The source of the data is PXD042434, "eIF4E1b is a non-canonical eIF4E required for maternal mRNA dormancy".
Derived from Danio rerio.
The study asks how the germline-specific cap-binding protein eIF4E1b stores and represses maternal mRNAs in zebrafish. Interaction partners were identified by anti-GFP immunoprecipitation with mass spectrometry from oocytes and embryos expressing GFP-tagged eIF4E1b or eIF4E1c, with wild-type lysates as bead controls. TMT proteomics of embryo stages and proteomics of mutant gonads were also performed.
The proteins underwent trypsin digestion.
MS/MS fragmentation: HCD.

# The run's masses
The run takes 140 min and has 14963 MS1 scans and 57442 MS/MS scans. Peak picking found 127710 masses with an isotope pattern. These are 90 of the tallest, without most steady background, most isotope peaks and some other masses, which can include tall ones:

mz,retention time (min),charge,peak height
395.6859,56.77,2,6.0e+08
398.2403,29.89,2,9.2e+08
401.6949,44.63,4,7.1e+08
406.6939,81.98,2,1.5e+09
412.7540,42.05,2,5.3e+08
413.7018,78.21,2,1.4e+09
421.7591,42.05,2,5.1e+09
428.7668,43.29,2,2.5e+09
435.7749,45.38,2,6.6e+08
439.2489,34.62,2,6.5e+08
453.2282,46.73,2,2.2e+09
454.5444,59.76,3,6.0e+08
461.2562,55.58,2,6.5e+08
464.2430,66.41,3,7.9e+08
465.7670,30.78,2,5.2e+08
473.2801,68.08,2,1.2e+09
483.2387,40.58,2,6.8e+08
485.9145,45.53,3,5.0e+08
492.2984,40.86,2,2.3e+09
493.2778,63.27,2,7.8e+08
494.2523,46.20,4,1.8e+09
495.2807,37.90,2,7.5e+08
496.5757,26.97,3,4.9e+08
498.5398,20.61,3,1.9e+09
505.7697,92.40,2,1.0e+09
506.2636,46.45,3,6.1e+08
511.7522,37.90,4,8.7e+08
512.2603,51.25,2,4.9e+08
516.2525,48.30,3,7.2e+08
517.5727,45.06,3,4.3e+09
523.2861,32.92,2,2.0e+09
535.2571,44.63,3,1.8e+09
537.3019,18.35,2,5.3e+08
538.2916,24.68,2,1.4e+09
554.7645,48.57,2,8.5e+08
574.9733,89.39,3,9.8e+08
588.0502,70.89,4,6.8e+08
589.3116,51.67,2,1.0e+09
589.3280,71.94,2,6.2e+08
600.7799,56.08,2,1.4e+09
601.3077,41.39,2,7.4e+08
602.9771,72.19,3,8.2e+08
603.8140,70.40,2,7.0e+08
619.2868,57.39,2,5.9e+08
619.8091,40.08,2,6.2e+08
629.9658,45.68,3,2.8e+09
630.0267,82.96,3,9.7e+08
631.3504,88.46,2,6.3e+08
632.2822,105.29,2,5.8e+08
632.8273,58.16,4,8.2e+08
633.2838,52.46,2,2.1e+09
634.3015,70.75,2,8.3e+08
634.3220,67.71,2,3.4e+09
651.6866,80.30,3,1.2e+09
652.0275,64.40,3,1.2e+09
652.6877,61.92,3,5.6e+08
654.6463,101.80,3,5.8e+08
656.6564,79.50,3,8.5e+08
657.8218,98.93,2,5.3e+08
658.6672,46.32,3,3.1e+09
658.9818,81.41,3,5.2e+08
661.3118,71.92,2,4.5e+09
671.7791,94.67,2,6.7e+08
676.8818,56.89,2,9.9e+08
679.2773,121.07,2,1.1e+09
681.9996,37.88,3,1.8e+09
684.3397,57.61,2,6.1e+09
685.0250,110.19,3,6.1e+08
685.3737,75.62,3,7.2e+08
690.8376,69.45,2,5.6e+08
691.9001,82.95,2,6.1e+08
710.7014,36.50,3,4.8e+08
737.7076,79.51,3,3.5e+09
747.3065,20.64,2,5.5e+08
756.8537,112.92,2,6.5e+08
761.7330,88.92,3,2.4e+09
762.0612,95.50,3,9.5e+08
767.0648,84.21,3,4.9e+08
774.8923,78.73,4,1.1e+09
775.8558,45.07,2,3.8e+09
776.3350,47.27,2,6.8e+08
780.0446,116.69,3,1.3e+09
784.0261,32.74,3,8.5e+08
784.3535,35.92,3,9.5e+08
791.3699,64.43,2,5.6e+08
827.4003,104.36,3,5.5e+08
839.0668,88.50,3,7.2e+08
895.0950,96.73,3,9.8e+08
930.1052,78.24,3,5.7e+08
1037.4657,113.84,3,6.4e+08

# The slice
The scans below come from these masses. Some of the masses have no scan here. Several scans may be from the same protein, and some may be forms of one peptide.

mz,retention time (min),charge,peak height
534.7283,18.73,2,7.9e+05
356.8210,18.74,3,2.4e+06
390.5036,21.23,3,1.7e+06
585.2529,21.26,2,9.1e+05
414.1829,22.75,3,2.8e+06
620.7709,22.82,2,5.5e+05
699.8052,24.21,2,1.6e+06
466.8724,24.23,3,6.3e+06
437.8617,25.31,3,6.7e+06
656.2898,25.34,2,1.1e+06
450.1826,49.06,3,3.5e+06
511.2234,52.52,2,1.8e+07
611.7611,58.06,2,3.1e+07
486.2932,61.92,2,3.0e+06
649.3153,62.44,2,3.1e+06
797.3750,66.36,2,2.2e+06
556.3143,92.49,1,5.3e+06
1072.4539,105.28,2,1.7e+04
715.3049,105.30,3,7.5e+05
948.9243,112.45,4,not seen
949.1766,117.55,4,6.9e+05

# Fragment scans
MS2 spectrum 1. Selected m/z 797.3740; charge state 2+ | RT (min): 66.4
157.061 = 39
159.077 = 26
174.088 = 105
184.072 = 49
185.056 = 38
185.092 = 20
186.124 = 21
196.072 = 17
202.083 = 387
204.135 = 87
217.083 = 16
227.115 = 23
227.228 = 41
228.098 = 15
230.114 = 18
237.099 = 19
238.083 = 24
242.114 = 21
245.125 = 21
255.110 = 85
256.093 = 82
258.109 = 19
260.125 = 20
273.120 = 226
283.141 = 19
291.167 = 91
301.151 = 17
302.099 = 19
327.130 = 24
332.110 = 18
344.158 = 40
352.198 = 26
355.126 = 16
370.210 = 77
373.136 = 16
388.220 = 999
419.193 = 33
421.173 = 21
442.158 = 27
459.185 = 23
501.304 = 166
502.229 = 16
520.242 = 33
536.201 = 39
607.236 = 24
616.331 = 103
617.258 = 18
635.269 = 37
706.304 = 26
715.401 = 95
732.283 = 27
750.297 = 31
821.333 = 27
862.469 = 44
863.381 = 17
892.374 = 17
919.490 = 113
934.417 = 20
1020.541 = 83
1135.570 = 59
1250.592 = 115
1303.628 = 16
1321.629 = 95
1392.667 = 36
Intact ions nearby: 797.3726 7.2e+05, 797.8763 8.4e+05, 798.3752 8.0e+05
Rank 1: NSAAN[Deamidated]DTGFVDIPSGK
Probability correct: 99%
From: Cathepsin La isoform X1 (ctsla, A0A8M2BCJ2)
Peak assignments: y2 204.135, y3 291.167, y4 388.220, y5 501.304, y6 616.331, y7 715.401, y8 862.469, y9 919.490, y10 1020.541, y11 1135.570, y12 1250.592, y13 1321.629, y14 1392.667, b2 202.083, b3 273.120, b4 344.158, b5 459.185, b8 732.283, y2-H2O 186.124, y4-H2O 370.210, y13-H2O 1303.628, b2-H2O 184.072, b2-NH3 185.056, b3-H2O 255.110, b3-NH3 256.093, b4-NH3 327.130, b5-NH3 442.158, a2 174.088, a3 245.125, internal-SA 159.077, internal-PS 185.092, internal-DT 217.083, internal-SAA 230.114, internal-PSG 242.114, internal-AAN[Deamidated] 258.109, internal-AN[Deamidated]D 302.099, internal-N[Deamidated]DT 332.110, internal-AAN[Deamidated]D 373.136, internal-GFVD 419.193, internal-DTGF 421.173

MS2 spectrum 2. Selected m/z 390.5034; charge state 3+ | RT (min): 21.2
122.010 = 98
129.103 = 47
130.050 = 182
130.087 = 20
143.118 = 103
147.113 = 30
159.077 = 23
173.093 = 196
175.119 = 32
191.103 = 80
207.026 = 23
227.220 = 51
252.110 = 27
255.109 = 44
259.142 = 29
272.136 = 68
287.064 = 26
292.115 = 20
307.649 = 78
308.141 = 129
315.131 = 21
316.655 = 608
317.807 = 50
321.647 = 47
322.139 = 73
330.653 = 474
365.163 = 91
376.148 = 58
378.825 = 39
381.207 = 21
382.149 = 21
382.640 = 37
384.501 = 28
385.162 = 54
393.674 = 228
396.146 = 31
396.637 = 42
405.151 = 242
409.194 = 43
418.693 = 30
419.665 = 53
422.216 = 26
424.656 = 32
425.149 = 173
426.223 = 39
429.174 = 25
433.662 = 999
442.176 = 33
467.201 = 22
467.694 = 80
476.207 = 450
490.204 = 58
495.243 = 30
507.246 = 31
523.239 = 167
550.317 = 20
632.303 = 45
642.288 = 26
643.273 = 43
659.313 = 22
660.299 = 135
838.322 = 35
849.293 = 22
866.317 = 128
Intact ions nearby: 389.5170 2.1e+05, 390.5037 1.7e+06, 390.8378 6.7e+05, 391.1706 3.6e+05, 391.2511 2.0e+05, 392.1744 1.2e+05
Rank 1: DRHNHC[+45.9877]GIAT
Probability correct: 90%
From: Cathepsin La isoform X1 (ctsla, A0A8M2BCJ2)
Peak assignments: y2 191.103, b2 272.136, b3 409.194, b4 523.239, b5 660.299, b5²⁺ 330.653, b6²⁺ 405.151, b7 866.317, b7²⁺ 433.662, b8²⁺ 490.204, y2-H2O 173.093, y6-H2O²⁺ 315.131, b2-NH3 255.109, b5-H2O 642.288, b5-NH3 643.273, b5-H2O²⁺ 321.647, b5-NH3²⁺ 322.139, b6-H2O²⁺ 396.146, b6-NH3²⁺ 396.637, b7-NH3 849.293, b7-H2O²⁺ 424.656, b7-NH3²⁺ 425.149, a4 495.243, a5 632.303, a7 838.322, precursor-H2O³⁺ 384.501, internal-C[+45.9877]G 207.026, internal-HN 252.110, internal-HC[+45.9877] 287.064

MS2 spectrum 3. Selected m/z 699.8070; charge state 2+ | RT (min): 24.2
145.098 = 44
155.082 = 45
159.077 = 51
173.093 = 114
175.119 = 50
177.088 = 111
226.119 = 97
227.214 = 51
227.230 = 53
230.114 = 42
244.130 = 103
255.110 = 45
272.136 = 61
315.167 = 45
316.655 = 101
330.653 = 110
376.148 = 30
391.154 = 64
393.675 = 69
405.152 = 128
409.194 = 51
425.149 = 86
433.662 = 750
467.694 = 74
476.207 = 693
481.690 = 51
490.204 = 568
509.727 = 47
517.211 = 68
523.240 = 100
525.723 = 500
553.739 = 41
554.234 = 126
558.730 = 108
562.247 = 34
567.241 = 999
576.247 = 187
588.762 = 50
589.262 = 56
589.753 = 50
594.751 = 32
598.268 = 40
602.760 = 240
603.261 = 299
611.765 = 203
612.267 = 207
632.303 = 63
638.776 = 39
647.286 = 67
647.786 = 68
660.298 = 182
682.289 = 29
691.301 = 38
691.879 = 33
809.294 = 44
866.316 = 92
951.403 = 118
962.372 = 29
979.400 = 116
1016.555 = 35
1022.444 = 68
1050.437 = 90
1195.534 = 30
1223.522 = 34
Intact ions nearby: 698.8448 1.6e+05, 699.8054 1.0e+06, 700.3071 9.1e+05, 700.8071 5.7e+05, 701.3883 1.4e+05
Relative to scan 2, the neutral mass is about 229.11 Da heavier. Recurring here: that scan's b2, b3, b4, b5, b6²⁺, b7, b7²⁺ and b8²⁺.
Rank 1: DRHNHC[+45.9877]GIATAAS
Probability correct: 90%
From: Cathepsin La isoform X1 (ctsla, A0A8M2BCJ2)
Peak assignments: y2 177.088, b2 272.136, b3 409.194, b4 523.240, b5 660.298, b6 809.294, b6²⁺ 405.152, b7 866.316, b7²⁺ 433.662, b8 979.400, b8²⁺ 490.204, b9 1050.437, b9²⁺ 525.723, b10²⁺ 576.247, b11²⁺ 611.765, b12²⁺ 647.286, y2-H2O 159.077, y3-H2O 230.114, b2-NH3 255.110, b7-NH3²⁺ 425.149, b8-NH3 962.372, b8-NH3²⁺ 481.690, b9-NH3²⁺ 517.211, b10-H2O²⁺ 567.241, b11-H2O²⁺ 602.760, b12-NH3²⁺ 638.776, a5 632.303, a8 951.403, a9 1022.444, internal-AT-CO 145.098, internal-AT-H2O 155.082, internal-AT 173.093, internal-ATA-H2O 226.119, internal-ATA 244.130, internal-ATAA 315.167, b11-H2O²⁺ iso1 603.261, b11²⁺ iso1 612.267, b12²⁺ iso1 647.786

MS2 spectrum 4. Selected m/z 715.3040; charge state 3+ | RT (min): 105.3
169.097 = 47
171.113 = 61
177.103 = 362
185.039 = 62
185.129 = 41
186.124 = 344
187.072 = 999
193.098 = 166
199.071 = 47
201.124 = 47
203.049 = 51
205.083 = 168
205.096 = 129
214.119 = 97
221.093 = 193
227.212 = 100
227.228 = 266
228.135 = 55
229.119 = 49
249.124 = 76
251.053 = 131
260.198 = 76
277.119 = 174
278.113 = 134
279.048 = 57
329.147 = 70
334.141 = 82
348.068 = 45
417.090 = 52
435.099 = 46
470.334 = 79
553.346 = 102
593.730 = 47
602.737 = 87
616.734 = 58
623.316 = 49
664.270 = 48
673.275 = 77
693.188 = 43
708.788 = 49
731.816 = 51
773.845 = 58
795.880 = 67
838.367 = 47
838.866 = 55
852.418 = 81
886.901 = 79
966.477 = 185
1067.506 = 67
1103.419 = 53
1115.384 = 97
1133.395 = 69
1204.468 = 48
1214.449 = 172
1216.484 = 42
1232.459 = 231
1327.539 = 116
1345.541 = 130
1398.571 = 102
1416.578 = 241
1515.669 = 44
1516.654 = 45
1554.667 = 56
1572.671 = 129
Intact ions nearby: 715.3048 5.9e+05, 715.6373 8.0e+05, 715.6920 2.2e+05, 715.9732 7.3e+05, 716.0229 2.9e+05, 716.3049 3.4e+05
Rank 1: EC[+45.9877]SSEELDHGVLAVGYGFEG
Probability correct: 90%
From: Cathepsin La isoform X1 (ctsla, A0A8M2BCJ2)
Peak assignments: y2 205.083, b2 279.048, b10 1133.395, b11 1232.459, b11²⁺ 616.734, b12 1345.541, b12²⁺ 673.275, b13 1416.578, b13²⁺ 708.788, b15 1572.671, y2-H2O 187.072, y3-H2O 334.141, b3-H2O 348.068, b4-H2O 435.099, b6-H2O 693.188, b10-H2O 1115.384, b11-H2O 1214.449, b12-H2O 1327.539, b12-H2O²⁺ 664.270, b13-H2O 1398.571, b15-H2O 1554.667, a2 251.053, a11 1204.468, internal-AV 171.113, internal-GF-CO 177.103, internal-LA 185.129, internal-GY-CO 193.098, internal-LD-CO 201.124, internal-GF 205.096, internal-GY 221.093, internal-AVG 228.135, internal-LD 229.119, internal-FE-CO 249.124, internal-FE 277.119, internal-GYG 278.113

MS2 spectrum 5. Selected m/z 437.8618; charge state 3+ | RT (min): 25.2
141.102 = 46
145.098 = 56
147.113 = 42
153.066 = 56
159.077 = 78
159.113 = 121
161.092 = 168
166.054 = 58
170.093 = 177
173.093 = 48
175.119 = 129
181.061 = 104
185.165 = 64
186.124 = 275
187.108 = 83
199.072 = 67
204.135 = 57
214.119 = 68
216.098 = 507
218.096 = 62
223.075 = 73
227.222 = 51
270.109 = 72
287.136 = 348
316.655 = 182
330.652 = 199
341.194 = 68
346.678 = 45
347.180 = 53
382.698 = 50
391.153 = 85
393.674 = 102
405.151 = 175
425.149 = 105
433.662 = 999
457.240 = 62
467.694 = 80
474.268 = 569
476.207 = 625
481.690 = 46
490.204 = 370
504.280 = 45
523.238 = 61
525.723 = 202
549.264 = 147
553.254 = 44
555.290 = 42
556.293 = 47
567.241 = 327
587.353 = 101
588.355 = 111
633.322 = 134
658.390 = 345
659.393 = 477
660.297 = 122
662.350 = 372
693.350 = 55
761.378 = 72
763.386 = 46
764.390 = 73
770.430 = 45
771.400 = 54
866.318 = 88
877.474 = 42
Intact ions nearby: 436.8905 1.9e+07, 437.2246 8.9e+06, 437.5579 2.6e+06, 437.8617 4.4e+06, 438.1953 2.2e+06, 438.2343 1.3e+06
Compared with scan 3, this peptide measures about 87.04 Da lighter. Recurring here: scan 3's b4, b5, b6²⁺, b7, b7²⁺, b8²⁺ and b9²⁺.
Rank 1: DRHNHC[+45.9877]GIATAA
Probability correct: 90%
From: Cathepsin La isoform X1 (ctsla, A0A8M2BCJ2)
Peak assignments: y2 161.092, b4 523.238, b5 660.297, b5²⁺ 330.652, b6²⁺ 405.151, b7 866.318, b7²⁺ 433.662, b8²⁺ 490.204, b9²⁺ 525.723, b7-NH3²⁺ 425.149, b8-NH3²⁺ 481.690, b10-H2O²⁺ 567.241

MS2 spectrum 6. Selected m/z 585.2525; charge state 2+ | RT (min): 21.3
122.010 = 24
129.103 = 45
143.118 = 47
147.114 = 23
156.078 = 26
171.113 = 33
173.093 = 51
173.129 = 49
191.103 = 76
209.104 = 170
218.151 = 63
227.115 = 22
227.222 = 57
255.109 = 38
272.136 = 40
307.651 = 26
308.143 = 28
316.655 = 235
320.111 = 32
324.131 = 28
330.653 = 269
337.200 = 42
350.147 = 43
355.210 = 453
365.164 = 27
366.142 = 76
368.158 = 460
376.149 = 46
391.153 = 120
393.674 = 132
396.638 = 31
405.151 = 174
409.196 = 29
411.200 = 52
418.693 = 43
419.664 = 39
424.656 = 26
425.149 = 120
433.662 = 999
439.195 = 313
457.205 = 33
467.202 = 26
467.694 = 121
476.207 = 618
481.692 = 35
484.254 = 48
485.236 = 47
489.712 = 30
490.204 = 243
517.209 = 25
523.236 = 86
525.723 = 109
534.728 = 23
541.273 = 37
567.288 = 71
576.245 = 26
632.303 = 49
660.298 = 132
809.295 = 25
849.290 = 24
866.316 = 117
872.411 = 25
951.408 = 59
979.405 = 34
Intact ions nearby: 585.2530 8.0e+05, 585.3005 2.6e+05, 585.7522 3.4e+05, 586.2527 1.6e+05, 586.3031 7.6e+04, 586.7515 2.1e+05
The same neutral mass as scan 2, at another charge and at about the same time. The peaks in common include scan 2's b4, b5, b5²⁺, b6²⁺, b7, b7²⁺, b8²⁺ and y2.
Rank 1: DRHNHC[+45.9877]GIAT
Probability correct: 90%
From: Cathepsin La isoform X1 (ctsla, A0A8M2BCJ2)
Peak assignments: y2 191.103, b2 272.136, b3 409.196, b4 523.236, b5 660.298, b5²⁺ 330.653, b6 809.295, b6²⁺ 405.151, b7 866.316, b7²⁺ 433.662, b8 979.405, b8²⁺ 490.204, b9²⁺ 525.723, y2-H2O 173.093, b2-NH3 255.109, b6-NH3²⁺ 396.638, b7-NH3 849.290, b7-H2O²⁺ 424.656, b7-NH3²⁺ 425.149, b8-NH3²⁺ 481.692, b9-NH3²⁺ 517.209, a5 632.303, a8 951.408, precursor-H2O²⁺ 576.245, internal-GI-CO 143.118, internal-GI 171.113, internal-C[+45.9877]GI 320.111

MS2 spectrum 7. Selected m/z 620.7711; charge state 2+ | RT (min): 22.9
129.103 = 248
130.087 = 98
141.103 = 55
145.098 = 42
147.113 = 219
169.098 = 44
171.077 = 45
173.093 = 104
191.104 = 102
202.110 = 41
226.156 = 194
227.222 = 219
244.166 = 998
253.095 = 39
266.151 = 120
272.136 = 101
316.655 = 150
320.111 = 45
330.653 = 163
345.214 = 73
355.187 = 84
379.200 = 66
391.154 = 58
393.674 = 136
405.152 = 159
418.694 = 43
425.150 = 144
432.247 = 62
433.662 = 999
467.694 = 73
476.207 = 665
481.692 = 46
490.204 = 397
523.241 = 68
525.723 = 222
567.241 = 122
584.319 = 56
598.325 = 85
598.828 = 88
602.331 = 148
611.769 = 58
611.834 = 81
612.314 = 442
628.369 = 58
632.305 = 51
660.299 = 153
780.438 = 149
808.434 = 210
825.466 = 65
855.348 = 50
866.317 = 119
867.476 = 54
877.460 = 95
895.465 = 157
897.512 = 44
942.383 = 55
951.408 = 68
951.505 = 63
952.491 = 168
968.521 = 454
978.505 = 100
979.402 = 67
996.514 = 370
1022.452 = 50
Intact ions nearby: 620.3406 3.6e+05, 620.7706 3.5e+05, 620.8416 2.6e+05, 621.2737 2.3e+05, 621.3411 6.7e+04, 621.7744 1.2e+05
Relative to scan 5, the neutral mass is about 71.04 Da lighter. Shared peaks include scan 5's b4, b5, b5²⁺, b6²⁺, b7, b7²⁺, b8²⁺ and b9²⁺.
Rank 1: DRHNHC[+45.9877]GIATA
Probability correct: 80%
From: Cathepsin La isoform X1 (ctsla, A0A8M2BCJ2), if the peptide is right
Peak assignments: y2 191.104, y5 432.247, b2 272.136, b4 523.241, b5 660.299, b5²⁺ 330.653, b6²⁺ 405.152, b7 866.317, b7²⁺ 433.662, b8 979.402, b8²⁺ 490.204, b9²⁺ 525.723, y2-H2O 173.093, b7-NH3²⁺ 425.150, b8-NH3²⁺ 481.692, b10-H2O²⁺ 567.241, a5 632.305, a8 951.408, precursor-H2O²⁺ 611.769, internal-C[+45.9877]GI 320.111

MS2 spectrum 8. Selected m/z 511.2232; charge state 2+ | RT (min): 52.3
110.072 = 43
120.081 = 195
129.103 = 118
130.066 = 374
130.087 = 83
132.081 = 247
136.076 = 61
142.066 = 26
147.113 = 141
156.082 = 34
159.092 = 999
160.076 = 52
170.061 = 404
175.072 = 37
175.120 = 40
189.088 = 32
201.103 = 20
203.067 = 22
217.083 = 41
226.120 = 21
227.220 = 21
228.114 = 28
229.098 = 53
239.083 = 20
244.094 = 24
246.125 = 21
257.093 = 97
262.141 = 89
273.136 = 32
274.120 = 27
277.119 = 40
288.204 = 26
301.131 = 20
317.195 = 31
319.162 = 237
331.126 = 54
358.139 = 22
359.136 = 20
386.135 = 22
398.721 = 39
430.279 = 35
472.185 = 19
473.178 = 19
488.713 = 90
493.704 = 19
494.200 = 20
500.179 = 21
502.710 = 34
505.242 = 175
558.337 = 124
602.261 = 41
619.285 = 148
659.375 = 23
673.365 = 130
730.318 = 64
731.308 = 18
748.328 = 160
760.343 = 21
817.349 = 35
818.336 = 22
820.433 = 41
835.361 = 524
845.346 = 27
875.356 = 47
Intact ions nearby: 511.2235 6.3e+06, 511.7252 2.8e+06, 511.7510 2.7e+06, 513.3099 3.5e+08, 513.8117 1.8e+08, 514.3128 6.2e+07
Rank 1: WSENWGDK
Probability correct: 99%
From: Cathepsin La isoform X1 (ctsla, A0A8M2BCJ2)
Peak assignments: y1 147.113, y2 262.141, y3 319.162, y4 505.242, y5 619.285, y6 748.328, y7 835.361, b2 274.120, y1-H2O 129.103, y1-NH3 130.087, y5-NH3 602.261, y6-H2O 730.318, y6-NH3 731.308, y7-H2O 817.349, y7-NH3 818.336, b4-NH3 500.179, a2 246.125, precursor-NH3²⁺ 502.710, internal-SE-CO 189.088, internal-SE 217.083, internal-EN 244.094, internal-NW-CO 273.136, internal-NW 301.131, internal-SEN 331.126, internal-WGD 359.136, internal-NWGD 473.178, W immonium 159.092

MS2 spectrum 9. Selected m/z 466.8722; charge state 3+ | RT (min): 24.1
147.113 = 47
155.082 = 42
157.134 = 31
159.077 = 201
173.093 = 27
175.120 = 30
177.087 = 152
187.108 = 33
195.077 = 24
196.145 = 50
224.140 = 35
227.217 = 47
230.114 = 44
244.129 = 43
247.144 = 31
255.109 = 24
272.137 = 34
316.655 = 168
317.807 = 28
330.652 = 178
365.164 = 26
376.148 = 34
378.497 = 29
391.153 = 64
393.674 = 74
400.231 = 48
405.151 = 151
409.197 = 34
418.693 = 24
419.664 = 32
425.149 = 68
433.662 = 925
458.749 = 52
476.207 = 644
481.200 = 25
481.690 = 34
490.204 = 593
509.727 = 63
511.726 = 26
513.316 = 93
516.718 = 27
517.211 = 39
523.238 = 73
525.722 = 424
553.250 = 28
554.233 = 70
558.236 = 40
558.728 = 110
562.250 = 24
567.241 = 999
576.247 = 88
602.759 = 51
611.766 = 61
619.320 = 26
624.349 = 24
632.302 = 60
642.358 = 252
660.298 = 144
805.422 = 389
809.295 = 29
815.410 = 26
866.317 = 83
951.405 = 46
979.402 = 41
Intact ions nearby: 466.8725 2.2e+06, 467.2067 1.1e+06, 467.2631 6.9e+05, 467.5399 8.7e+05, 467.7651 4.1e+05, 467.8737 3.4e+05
Same neutral mass as scan 3, at another charge and at about the same time. Shared peaks include that scan's b7, b7²⁺, b8, b8²⁺, b9²⁺, b10²⁺, b11²⁺ and y2.
Rank 1: DRHNHC[+45.9877]GIATAAS
Probability correct: 90%
From: Cathepsin La isoform X1 (ctsla, A0A8M2BCJ2)
Peak assignments: y2 177.087, b2 272.137, b3 409.197, b4 523.238, b5 660.298, b5²⁺ 330.652, b6 809.295, b6²⁺ 405.151, b7 866.317, b7²⁺ 433.662, b8 979.402, b8²⁺ 490.204, b9²⁺ 525.722, b10²⁺ 576.247, b11²⁺ 611.766, y2-H2O 159.077, y3-H2O 230.114, b2-NH3 255.109, b7-NH3²⁺ 425.149, b8-H2O²⁺ 481.200, b8-NH3²⁺ 481.690, b9-H2O²⁺ 516.718, b9-NH3²⁺ 517.211, b10-H2O²⁺ 567.241, b11-H2O²⁺ 602.759, a5 632.302, a8 951.405, internal-AT-H2O 155.082, internal-AT 173.093, internal-ATA 244.129

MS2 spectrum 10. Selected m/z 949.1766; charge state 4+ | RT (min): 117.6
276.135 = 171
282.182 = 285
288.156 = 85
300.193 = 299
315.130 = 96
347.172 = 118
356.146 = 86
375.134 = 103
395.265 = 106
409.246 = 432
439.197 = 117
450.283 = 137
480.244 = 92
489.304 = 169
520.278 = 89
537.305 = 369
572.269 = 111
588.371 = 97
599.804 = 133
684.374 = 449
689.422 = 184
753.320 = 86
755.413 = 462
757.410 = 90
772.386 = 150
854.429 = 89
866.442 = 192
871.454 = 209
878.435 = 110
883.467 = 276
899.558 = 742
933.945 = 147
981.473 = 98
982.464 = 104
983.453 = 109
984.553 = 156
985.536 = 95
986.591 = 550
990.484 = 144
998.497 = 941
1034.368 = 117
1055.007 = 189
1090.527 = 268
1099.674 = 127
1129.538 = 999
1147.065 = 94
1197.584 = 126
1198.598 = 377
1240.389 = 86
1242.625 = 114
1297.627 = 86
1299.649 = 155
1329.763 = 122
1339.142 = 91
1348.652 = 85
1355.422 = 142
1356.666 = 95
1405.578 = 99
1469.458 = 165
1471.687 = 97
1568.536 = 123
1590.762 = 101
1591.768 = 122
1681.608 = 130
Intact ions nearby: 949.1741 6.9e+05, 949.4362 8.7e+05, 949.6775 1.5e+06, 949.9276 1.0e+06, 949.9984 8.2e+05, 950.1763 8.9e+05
Rank 1: LVSLSEQNLVDC[+45.9877]SRPEGNEGC[+45.9877]N[+0.9840]GGLMDQAFQYVK
Probability correct: 75%
Alternative assignments: LVSLSEQNLVDC[+45.9877]SRPEGNEGC[+45.9877]NGGLMDQAFQYVK picked at isotope +1 (10%)
From: Cathepsin La isoform X1 (ctsla, A0A8M2BCJ2)
Peak assignments, taking the likeliest candidate: y3 409.246, y4 537.305, y5 684.374, y6 755.413, y7 883.467, y8 998.497, y9 1129.538, y10 1242.625, y11 1299.649, y12 1356.666, y13 1471.687, y25²⁺ 1405.578, b3 300.193, b7 757.410, b8 871.454, b14 1590.762, y4-NH3 520.278, y7-NH3 866.442, y8-NH3 981.473, b3-H2O 282.182, b4-H2O 395.265, b8-NH3 854.429, internal-FQ 276.135, internal-SLS 288.156, internal-DQA 315.130, internal-QAF 347.172, internal-MDQ 375.134, internal-FQY 439.197, b14 iso1 1591.768

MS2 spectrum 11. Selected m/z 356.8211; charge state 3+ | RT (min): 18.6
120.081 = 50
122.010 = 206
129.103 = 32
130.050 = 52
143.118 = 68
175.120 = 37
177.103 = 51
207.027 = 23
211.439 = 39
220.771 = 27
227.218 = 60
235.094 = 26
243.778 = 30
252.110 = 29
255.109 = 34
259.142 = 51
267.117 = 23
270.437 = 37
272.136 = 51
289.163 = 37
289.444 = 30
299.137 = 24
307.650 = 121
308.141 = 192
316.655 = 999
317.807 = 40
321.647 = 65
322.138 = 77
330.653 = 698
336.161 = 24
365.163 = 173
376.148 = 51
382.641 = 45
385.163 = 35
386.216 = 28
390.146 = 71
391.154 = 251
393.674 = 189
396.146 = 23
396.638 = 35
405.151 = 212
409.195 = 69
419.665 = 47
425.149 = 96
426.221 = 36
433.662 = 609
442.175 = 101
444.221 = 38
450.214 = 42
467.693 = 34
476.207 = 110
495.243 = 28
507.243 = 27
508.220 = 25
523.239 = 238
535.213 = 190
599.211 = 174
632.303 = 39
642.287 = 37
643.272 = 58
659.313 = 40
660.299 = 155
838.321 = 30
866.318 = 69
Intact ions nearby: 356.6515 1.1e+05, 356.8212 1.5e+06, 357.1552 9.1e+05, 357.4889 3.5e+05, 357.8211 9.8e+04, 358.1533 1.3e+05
Against scan 2, the neutral mass is about 101.05 Da lighter. Recurring here: scan 2's b2, b3, b4, b5, b5²⁺, b6²⁺, b7 and b7²⁺.
Rank 1: DRHNHC[+45.9877]GIA
Probability correct: 80%
From: Cathepsin La isoform X1 (ctsla, A0A8M2BCJ2), if the peptide is right
Peak assignments: b2 272.136, b3 409.195, b4 523.239, b5 660.299, b5²⁺ 330.653, b6²⁺ 405.151, b7 866.318, b7²⁺ 433.662, b2-NH3 255.109, b5-H2O 642.287, b5-NH3 643.272, b5-H2O²⁺ 321.647, b5-NH3²⁺ 322.138, b6-H2O²⁺ 396.146, b6-NH3²⁺ 396.638, b7-NH3²⁺ 425.149, a4 495.243, a5 632.303, a7 838.321

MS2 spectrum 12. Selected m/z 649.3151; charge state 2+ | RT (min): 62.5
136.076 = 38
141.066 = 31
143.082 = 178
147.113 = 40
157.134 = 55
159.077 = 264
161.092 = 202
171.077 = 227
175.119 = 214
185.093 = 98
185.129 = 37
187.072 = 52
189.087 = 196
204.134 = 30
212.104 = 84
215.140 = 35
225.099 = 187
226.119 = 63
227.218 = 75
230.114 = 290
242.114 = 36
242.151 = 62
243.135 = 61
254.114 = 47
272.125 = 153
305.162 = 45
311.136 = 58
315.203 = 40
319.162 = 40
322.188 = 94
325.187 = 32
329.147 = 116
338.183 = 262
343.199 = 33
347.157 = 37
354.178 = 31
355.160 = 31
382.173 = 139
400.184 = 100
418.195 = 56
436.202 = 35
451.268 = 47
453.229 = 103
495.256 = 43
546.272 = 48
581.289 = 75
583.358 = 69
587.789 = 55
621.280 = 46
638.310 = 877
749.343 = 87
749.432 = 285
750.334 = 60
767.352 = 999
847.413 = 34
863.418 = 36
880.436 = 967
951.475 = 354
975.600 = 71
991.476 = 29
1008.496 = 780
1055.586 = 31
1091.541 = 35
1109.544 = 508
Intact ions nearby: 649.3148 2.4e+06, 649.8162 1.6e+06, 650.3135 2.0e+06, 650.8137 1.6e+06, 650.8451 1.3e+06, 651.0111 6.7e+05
Rank 1: STTGALEGQMFR
Probability correct: 99%
From: Cathepsin La isoform X1 (ctsla, A0A8M2BCJ2)
Peak assignments: y1 175.119, y2 322.188, y3 453.229, y4 581.289, y5 638.310, y6 767.352, y7 880.436, y8 951.475, y9 1008.496, y10 1109.544, b2 189.087, b4 347.157, b5 418.195, y2-NH3 305.162, y3-NH3 436.202, y5-NH3 621.280, y6-H2O 749.343, y7-NH3 863.418, y9-NH3 991.476, y10-H2O 1091.541, y10-H2O²⁺ 546.272, b2-H2O 171.077, b3-H2O 272.125, b4-H2O 329.147, b5-H2O 400.184, a2 161.092, a4 319.162, internal-TG-H2O 141.066, internal-AL-CO 157.134, internal-TG 159.077, internal-AL 185.129, internal-EG 187.072, internal-TGA-H2O 212.104, internal-LE-CO 215.140, internal-TGA 230.114, internal-GAL 242.151, internal-LE 243.135, internal-TGAL 343.199

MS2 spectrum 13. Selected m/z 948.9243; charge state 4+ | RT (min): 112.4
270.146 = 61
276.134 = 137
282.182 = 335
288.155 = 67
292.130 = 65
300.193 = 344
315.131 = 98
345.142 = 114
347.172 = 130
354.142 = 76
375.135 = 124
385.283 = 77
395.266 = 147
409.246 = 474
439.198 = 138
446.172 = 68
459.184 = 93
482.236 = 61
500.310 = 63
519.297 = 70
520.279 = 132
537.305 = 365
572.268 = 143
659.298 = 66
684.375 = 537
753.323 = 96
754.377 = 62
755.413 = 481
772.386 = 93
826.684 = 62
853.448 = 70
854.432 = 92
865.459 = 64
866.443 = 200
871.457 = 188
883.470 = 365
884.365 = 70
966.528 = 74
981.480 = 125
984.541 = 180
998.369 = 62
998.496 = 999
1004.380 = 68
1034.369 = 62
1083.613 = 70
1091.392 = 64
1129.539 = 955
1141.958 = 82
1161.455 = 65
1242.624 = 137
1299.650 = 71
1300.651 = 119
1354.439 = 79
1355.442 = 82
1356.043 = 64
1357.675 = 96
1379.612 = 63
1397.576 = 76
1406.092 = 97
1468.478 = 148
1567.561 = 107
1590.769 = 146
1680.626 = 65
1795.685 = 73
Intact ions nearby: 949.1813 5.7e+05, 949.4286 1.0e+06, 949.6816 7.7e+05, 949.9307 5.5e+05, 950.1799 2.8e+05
Rank 1: LVSLSEQNLVDC[+45.9877]SRPEGNEGC[+45.9877]NGGLMDQAFQYVK
Probability correct: 90%
From: Cathepsin La isoform X1 (ctsla, A0A8M2BCJ2)
Peak assignments: y3 409.246, y4 537.305, y5 684.375, y6 755.413, y7 883.470, y8 998.496, y9 1129.539, y10 1242.624, y11 1299.650, b3 300.193, b5 500.310, b8 871.457, b9 984.541, b10 1083.613, b14 1590.769, y4-H2O 519.297, y4-NH3 520.279, y7-NH3 866.443, y8-NH3 981.480, b3-H2O 282.182, b4-H2O 395.266, b8-H2O 853.448, b8-NH3 854.432, b9-H2O 966.528, internal-SLS-H2O 270.146, internal-FQ 276.134, internal-SLS 288.155, internal-QY 292.130, internal-DQA 315.131, internal-SEQ 345.142, internal-QAF 347.172, internal-MDQ 375.135, internal-FQY 439.198, internal-MDQA 446.172, internal-SEQN 459.184

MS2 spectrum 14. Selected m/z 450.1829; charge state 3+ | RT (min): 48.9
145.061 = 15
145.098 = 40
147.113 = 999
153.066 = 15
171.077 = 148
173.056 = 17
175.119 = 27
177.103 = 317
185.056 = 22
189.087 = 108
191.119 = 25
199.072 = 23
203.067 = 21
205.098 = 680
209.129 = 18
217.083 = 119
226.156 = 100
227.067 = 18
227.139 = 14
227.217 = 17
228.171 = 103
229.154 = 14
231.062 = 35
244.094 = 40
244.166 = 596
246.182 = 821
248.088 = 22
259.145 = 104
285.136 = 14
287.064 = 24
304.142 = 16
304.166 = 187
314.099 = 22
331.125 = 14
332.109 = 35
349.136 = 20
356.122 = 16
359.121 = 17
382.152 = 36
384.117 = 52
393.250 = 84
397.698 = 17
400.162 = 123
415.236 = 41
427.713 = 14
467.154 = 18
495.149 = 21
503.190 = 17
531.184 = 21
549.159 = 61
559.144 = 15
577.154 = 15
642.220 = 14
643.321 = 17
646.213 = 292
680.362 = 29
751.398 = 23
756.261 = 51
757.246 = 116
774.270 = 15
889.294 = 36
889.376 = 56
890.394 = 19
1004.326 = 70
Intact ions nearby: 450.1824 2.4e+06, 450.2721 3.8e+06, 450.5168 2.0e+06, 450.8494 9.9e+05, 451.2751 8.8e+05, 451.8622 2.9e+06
Rank 1: TDDQPC[+45.9877]HFDPK
Probability correct: 75%
From: Cathepsin La isoform X1 (ctsla, A0A8M2BCJ2), if the peptide is right
Peak assignments: y1 147.113, y2 244.166, y5 643.321, y7 889.376, b2 217.083, b3 332.109, y2-H2O 226.156, y2-NH3 227.139, b2-H2O 199.072, b3-H2O 314.099, a2 189.087, internal-DDQ 359.121, internal-PC[+45.9877]H 384.117, internal-HFD 400.162, internal-PC[+45.9877]HF 531.184, internal-C[+45.9877]HFD 549.159, internal-PC[+45.9877]HFD 646.213

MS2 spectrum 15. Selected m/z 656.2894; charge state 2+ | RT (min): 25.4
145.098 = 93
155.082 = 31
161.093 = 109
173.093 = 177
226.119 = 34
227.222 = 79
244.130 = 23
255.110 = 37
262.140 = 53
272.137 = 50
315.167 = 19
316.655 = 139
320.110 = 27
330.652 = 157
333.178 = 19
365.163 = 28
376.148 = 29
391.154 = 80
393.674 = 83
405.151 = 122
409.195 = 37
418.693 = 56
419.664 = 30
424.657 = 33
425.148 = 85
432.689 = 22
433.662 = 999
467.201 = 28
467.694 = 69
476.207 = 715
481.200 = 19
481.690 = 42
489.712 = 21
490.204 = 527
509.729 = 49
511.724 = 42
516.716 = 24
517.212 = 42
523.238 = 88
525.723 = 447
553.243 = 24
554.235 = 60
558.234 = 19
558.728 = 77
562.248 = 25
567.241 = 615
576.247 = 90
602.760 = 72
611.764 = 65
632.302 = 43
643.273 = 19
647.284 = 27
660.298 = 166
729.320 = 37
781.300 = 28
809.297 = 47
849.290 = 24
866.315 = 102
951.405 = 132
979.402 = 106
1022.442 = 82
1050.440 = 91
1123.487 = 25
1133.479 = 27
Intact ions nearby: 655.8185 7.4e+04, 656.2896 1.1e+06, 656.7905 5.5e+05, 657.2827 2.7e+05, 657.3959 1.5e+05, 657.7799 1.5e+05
Same neutral mass as scan 5, at another charge and at about the same time. Recurring here: that scan's b4, b5, b6²⁺, b7, b7²⁺, b8²⁺, b9²⁺ and y2.
Rank 1: DRHNHC[+45.9877]GIATAA
Probability correct: 90%
From: Cathepsin La isoform X1 (ctsla, A0A8M2BCJ2)
Peak assignments: y2 161.093, y3 262.140, y4 333.178, b2 272.137, b3 409.195, b4 523.238, b5 660.298, b6 809.297, b6²⁺ 405.151, b7 866.315, b7²⁺ 433.662, b8 979.402, b8²⁺ 490.204, b9 1050.440, b9²⁺ 525.723, b10²⁺ 576.247, b11²⁺ 611.764, y3-H2O 244.130, y4-H2O 315.167, y10-H2O²⁺ 511.724, b2-NH3 255.110, b5-NH3 643.273, b7-NH3 849.290, b7-H2O²⁺ 424.657, b7-NH3²⁺ 425.148, b8-H2O²⁺ 481.200, b8-NH3²⁺ 481.690, b9-H2O²⁺ 516.716, b9-NH3²⁺ 517.212, b10-H2O 1133.479, b10-H2O²⁺ 567.241, b11-H2O²⁺ 602.760, a5 632.302, a6 781.300, a8 951.405, a9 1022.442, precursor-H2O²⁺ 647.284, internal-AT-CO 145.098, internal-AT-H2O 155.082, internal-AT 173.093, internal-C[+45.9877]GI 320.110

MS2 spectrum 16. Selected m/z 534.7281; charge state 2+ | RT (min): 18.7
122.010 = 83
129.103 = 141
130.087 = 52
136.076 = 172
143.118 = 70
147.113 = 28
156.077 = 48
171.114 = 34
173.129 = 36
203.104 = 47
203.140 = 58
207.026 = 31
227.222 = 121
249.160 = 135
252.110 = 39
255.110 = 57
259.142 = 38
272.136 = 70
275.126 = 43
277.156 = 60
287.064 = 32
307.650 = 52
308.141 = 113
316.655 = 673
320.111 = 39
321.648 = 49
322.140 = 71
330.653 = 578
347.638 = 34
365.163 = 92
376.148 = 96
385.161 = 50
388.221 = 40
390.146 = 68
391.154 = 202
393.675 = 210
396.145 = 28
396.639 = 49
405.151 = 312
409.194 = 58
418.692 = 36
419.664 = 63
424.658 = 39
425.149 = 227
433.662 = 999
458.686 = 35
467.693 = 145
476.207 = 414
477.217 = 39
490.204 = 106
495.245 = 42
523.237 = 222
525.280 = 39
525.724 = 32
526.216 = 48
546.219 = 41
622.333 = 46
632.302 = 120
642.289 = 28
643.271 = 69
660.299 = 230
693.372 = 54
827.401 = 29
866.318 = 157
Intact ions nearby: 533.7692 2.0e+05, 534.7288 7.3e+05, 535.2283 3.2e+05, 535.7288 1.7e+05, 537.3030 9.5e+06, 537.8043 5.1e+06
Relative to scan 2, the neutral mass is about 101.05 Da lighter. The peaks in common include that scan's b3, b4, b5, b5²⁺, b6²⁺, b7, b7²⁺ and b8²⁺.
Rank 1: DRHNHC[+45.9877]GIA
Probability correct: 90%
From: Cathepsin La isoform X1 (ctsla, A0A8M2BCJ2)
Peak assignments: y2 203.140, y5 546.219, y8²⁺ 477.217, b2 272.136, b3 409.194, b4 523.237, b5 660.299, b5²⁺ 330.653, b6²⁺ 405.151, b7 866.318, b7²⁺ 433.662, b8²⁺ 490.204, b2-NH3 255.110, b5-H2O 642.289, b5-NH3 643.271, b5-H2O²⁺ 321.648, b5-NH3²⁺ 322.140, b6-H2O²⁺ 396.145, b6-NH3²⁺ 396.639, b7-H2O²⁺ 424.658, b7-NH3²⁺ 425.149, a4 495.245, a5 632.302, precursor-H2O²⁺ 525.724, precursor-NH3²⁺ 526.216, internal-GI-CO 143.118, internal-GI 171.114, internal-C[+45.9877]G 207.026, internal-HN 252.110, internal-HC[+45.9877] 287.064, internal-C[+45.9877]GI 320.111

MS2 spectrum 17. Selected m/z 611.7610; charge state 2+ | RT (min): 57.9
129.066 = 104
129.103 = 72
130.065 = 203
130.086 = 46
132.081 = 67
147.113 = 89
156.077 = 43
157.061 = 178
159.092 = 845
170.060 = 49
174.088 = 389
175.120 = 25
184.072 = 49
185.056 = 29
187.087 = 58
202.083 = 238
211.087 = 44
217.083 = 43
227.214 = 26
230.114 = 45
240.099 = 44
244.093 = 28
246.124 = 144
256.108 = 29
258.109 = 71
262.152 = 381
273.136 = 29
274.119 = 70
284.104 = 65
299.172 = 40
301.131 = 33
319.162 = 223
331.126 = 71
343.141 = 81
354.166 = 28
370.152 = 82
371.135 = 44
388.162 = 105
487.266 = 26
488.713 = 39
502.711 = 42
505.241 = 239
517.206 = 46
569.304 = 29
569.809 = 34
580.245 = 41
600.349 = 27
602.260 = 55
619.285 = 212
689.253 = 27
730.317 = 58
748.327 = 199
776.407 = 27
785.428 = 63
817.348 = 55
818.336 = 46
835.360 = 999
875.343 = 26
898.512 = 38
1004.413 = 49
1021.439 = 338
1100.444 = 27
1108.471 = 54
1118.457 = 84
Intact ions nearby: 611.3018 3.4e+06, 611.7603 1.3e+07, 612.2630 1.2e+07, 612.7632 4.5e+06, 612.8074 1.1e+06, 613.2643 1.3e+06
Relative to scan 8, the neutral mass is about 201.08 Da heavier. The peaks in common include scan 8's y1, y3, y4, y5, y6 and y7.
Rank 1: NSWSENWGDK
Probability correct: 99%
From: Cathepsin La isoform X1 (ctsla, A0A8M2BCJ2)
Peak assignments: y1 147.113, y3 319.162, y4 505.241, y5 619.285, y6 748.327, y7 835.360, y8 1021.439, y9 1108.471, b2 202.083, b3 388.162, y1-H2O 129.103, y1-NH3 130.086, y5-NH3 602.260, y6-H2O 730.317, y7-H2O 817.348, y7-NH3 818.336, y8-NH3 1004.413, y8-NH3²⁺ 502.711, b2-H2O 184.072, b2-NH3 185.056, b3-H2O 370.152, b3-NH3 371.135, a2 174.088, internal-SE 217.083, internal-EN 244.093, internal-SW-CO 246.124, internal-SW-H2O 256.108, internal-NW-CO 273.136, internal-SW 274.119, internal-NW 301.131, internal-SEN 331.126, internal-WSEN 517.206, W immonium 159.092

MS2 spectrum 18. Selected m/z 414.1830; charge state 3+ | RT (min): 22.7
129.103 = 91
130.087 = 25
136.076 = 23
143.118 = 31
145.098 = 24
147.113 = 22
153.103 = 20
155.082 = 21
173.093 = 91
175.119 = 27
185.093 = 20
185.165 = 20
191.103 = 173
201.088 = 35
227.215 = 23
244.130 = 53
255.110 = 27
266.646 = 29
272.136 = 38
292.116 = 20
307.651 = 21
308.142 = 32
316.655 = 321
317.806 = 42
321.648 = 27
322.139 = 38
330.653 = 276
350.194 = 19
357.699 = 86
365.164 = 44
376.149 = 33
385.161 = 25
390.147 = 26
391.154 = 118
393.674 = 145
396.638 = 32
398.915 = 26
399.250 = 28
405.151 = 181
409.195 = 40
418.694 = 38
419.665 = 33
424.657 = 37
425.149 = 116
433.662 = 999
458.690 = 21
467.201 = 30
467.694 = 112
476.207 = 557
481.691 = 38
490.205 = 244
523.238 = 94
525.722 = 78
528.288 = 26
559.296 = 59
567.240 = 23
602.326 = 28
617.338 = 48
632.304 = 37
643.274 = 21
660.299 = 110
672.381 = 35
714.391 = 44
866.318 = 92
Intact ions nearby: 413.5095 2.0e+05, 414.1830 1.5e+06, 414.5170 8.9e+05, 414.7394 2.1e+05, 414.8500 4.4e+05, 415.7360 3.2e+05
Compared with scan 5, this peptide measures about 71.04 Da lighter. The peaks in common include that scan's b4, b5, b5²⁺, b6²⁺, b7, b7²⁺, b8²⁺ and b9²⁺.
Rank 1: DRHNHC[+45.9877]GIATA
Probability correct: 90%
From: Cathepsin La isoform X1 (ctsla, A0A8M2BCJ2)
Peak assignments: y2 191.103, b2 272.136, b3 409.195, b4 523.238, b5 660.299, b5²⁺ 330.653, b6²⁺ 405.151, b7 866.318, b7²⁺ 433.662, b8²⁺ 490.205, b9²⁺ 525.722, y2-H2O 173.093, y3-H2O 244.130, b2-NH3 255.110, b5-NH3 643.274, b5-H2O²⁺ 321.648, b5-NH3²⁺ 322.139, b6-NH3²⁺ 396.638, b7-H2O²⁺ 424.657, b7-NH3²⁺ 425.149, b8-NH3²⁺ 481.691, b10-H2O²⁺ 567.240, a5 632.304

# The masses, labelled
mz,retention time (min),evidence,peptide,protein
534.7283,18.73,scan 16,DRHNHC[+45.9877]GIA,ctsla
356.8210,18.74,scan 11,DRHNHC[+45.9877]GIA (uncertain),"ctsla, if the peptide is right"
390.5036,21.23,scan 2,DRHNHC[+45.9877]GIAT,ctsla
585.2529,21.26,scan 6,DRHNHC[+45.9877]GIAT,ctsla
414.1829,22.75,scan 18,DRHNHC[+45.9877]GIATA,ctsla
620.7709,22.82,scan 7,DRHNHC[+45.9877]GIATA (uncertain),"ctsla, if the peptide is right"
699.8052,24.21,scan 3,DRHNHC[+45.9877]GIATAAS,ctsla
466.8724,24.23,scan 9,DRHNHC[+45.9877]GIATAAS,ctsla
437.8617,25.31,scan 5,DRHNHC[+45.9877]GIATAA,ctsla
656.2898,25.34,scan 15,DRHNHC[+45.9877]GIATAA,ctsla
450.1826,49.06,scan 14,TDDQPC[+45.9877]HFDPK (uncertain),"ctsla, if the peptide is right"
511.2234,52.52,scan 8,WSENWGDK,ctsla
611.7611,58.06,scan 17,NSWSENWGDK,ctsla
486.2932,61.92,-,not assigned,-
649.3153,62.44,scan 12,STTGALEGQMFR,ctsla
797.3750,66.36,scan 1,NSAAN[Deamidated]DTGFVDIPSGK,ctsla
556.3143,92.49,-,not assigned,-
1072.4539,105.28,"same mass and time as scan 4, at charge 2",EC[+45.9877]SSEELDHGVLAVGYGFEG,ctsla
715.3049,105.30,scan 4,EC[+45.9877]SSEELDHGVLAVGYGFEG,ctsla
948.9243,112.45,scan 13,LVSLSEQNLVDC[+45.9877]SRPEGNEGC[+45.9877]NGGLMDQAFQYVK,ctsla
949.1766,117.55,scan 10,LVSLSEQNLVDC[+45.9877]SRPEGNEGC[+45.9877]N[+0.9840]GGLMDQAFQYVK (uncertain),ctsla

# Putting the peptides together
- Scans 1, 2, 3, 4, 5, 6, 8, 9, 10, 12, 13, 15, 16, 17 and 18: 11 peptides of Cathepsin La isoform X1 (ctsla, A0A8M2BCJ2). These scans cover residues 179-190, 195-228, 255-270, 307-326, 339-348 and 356-368 of its 372 residues. Scans 7, 11 and 14 may belong here too.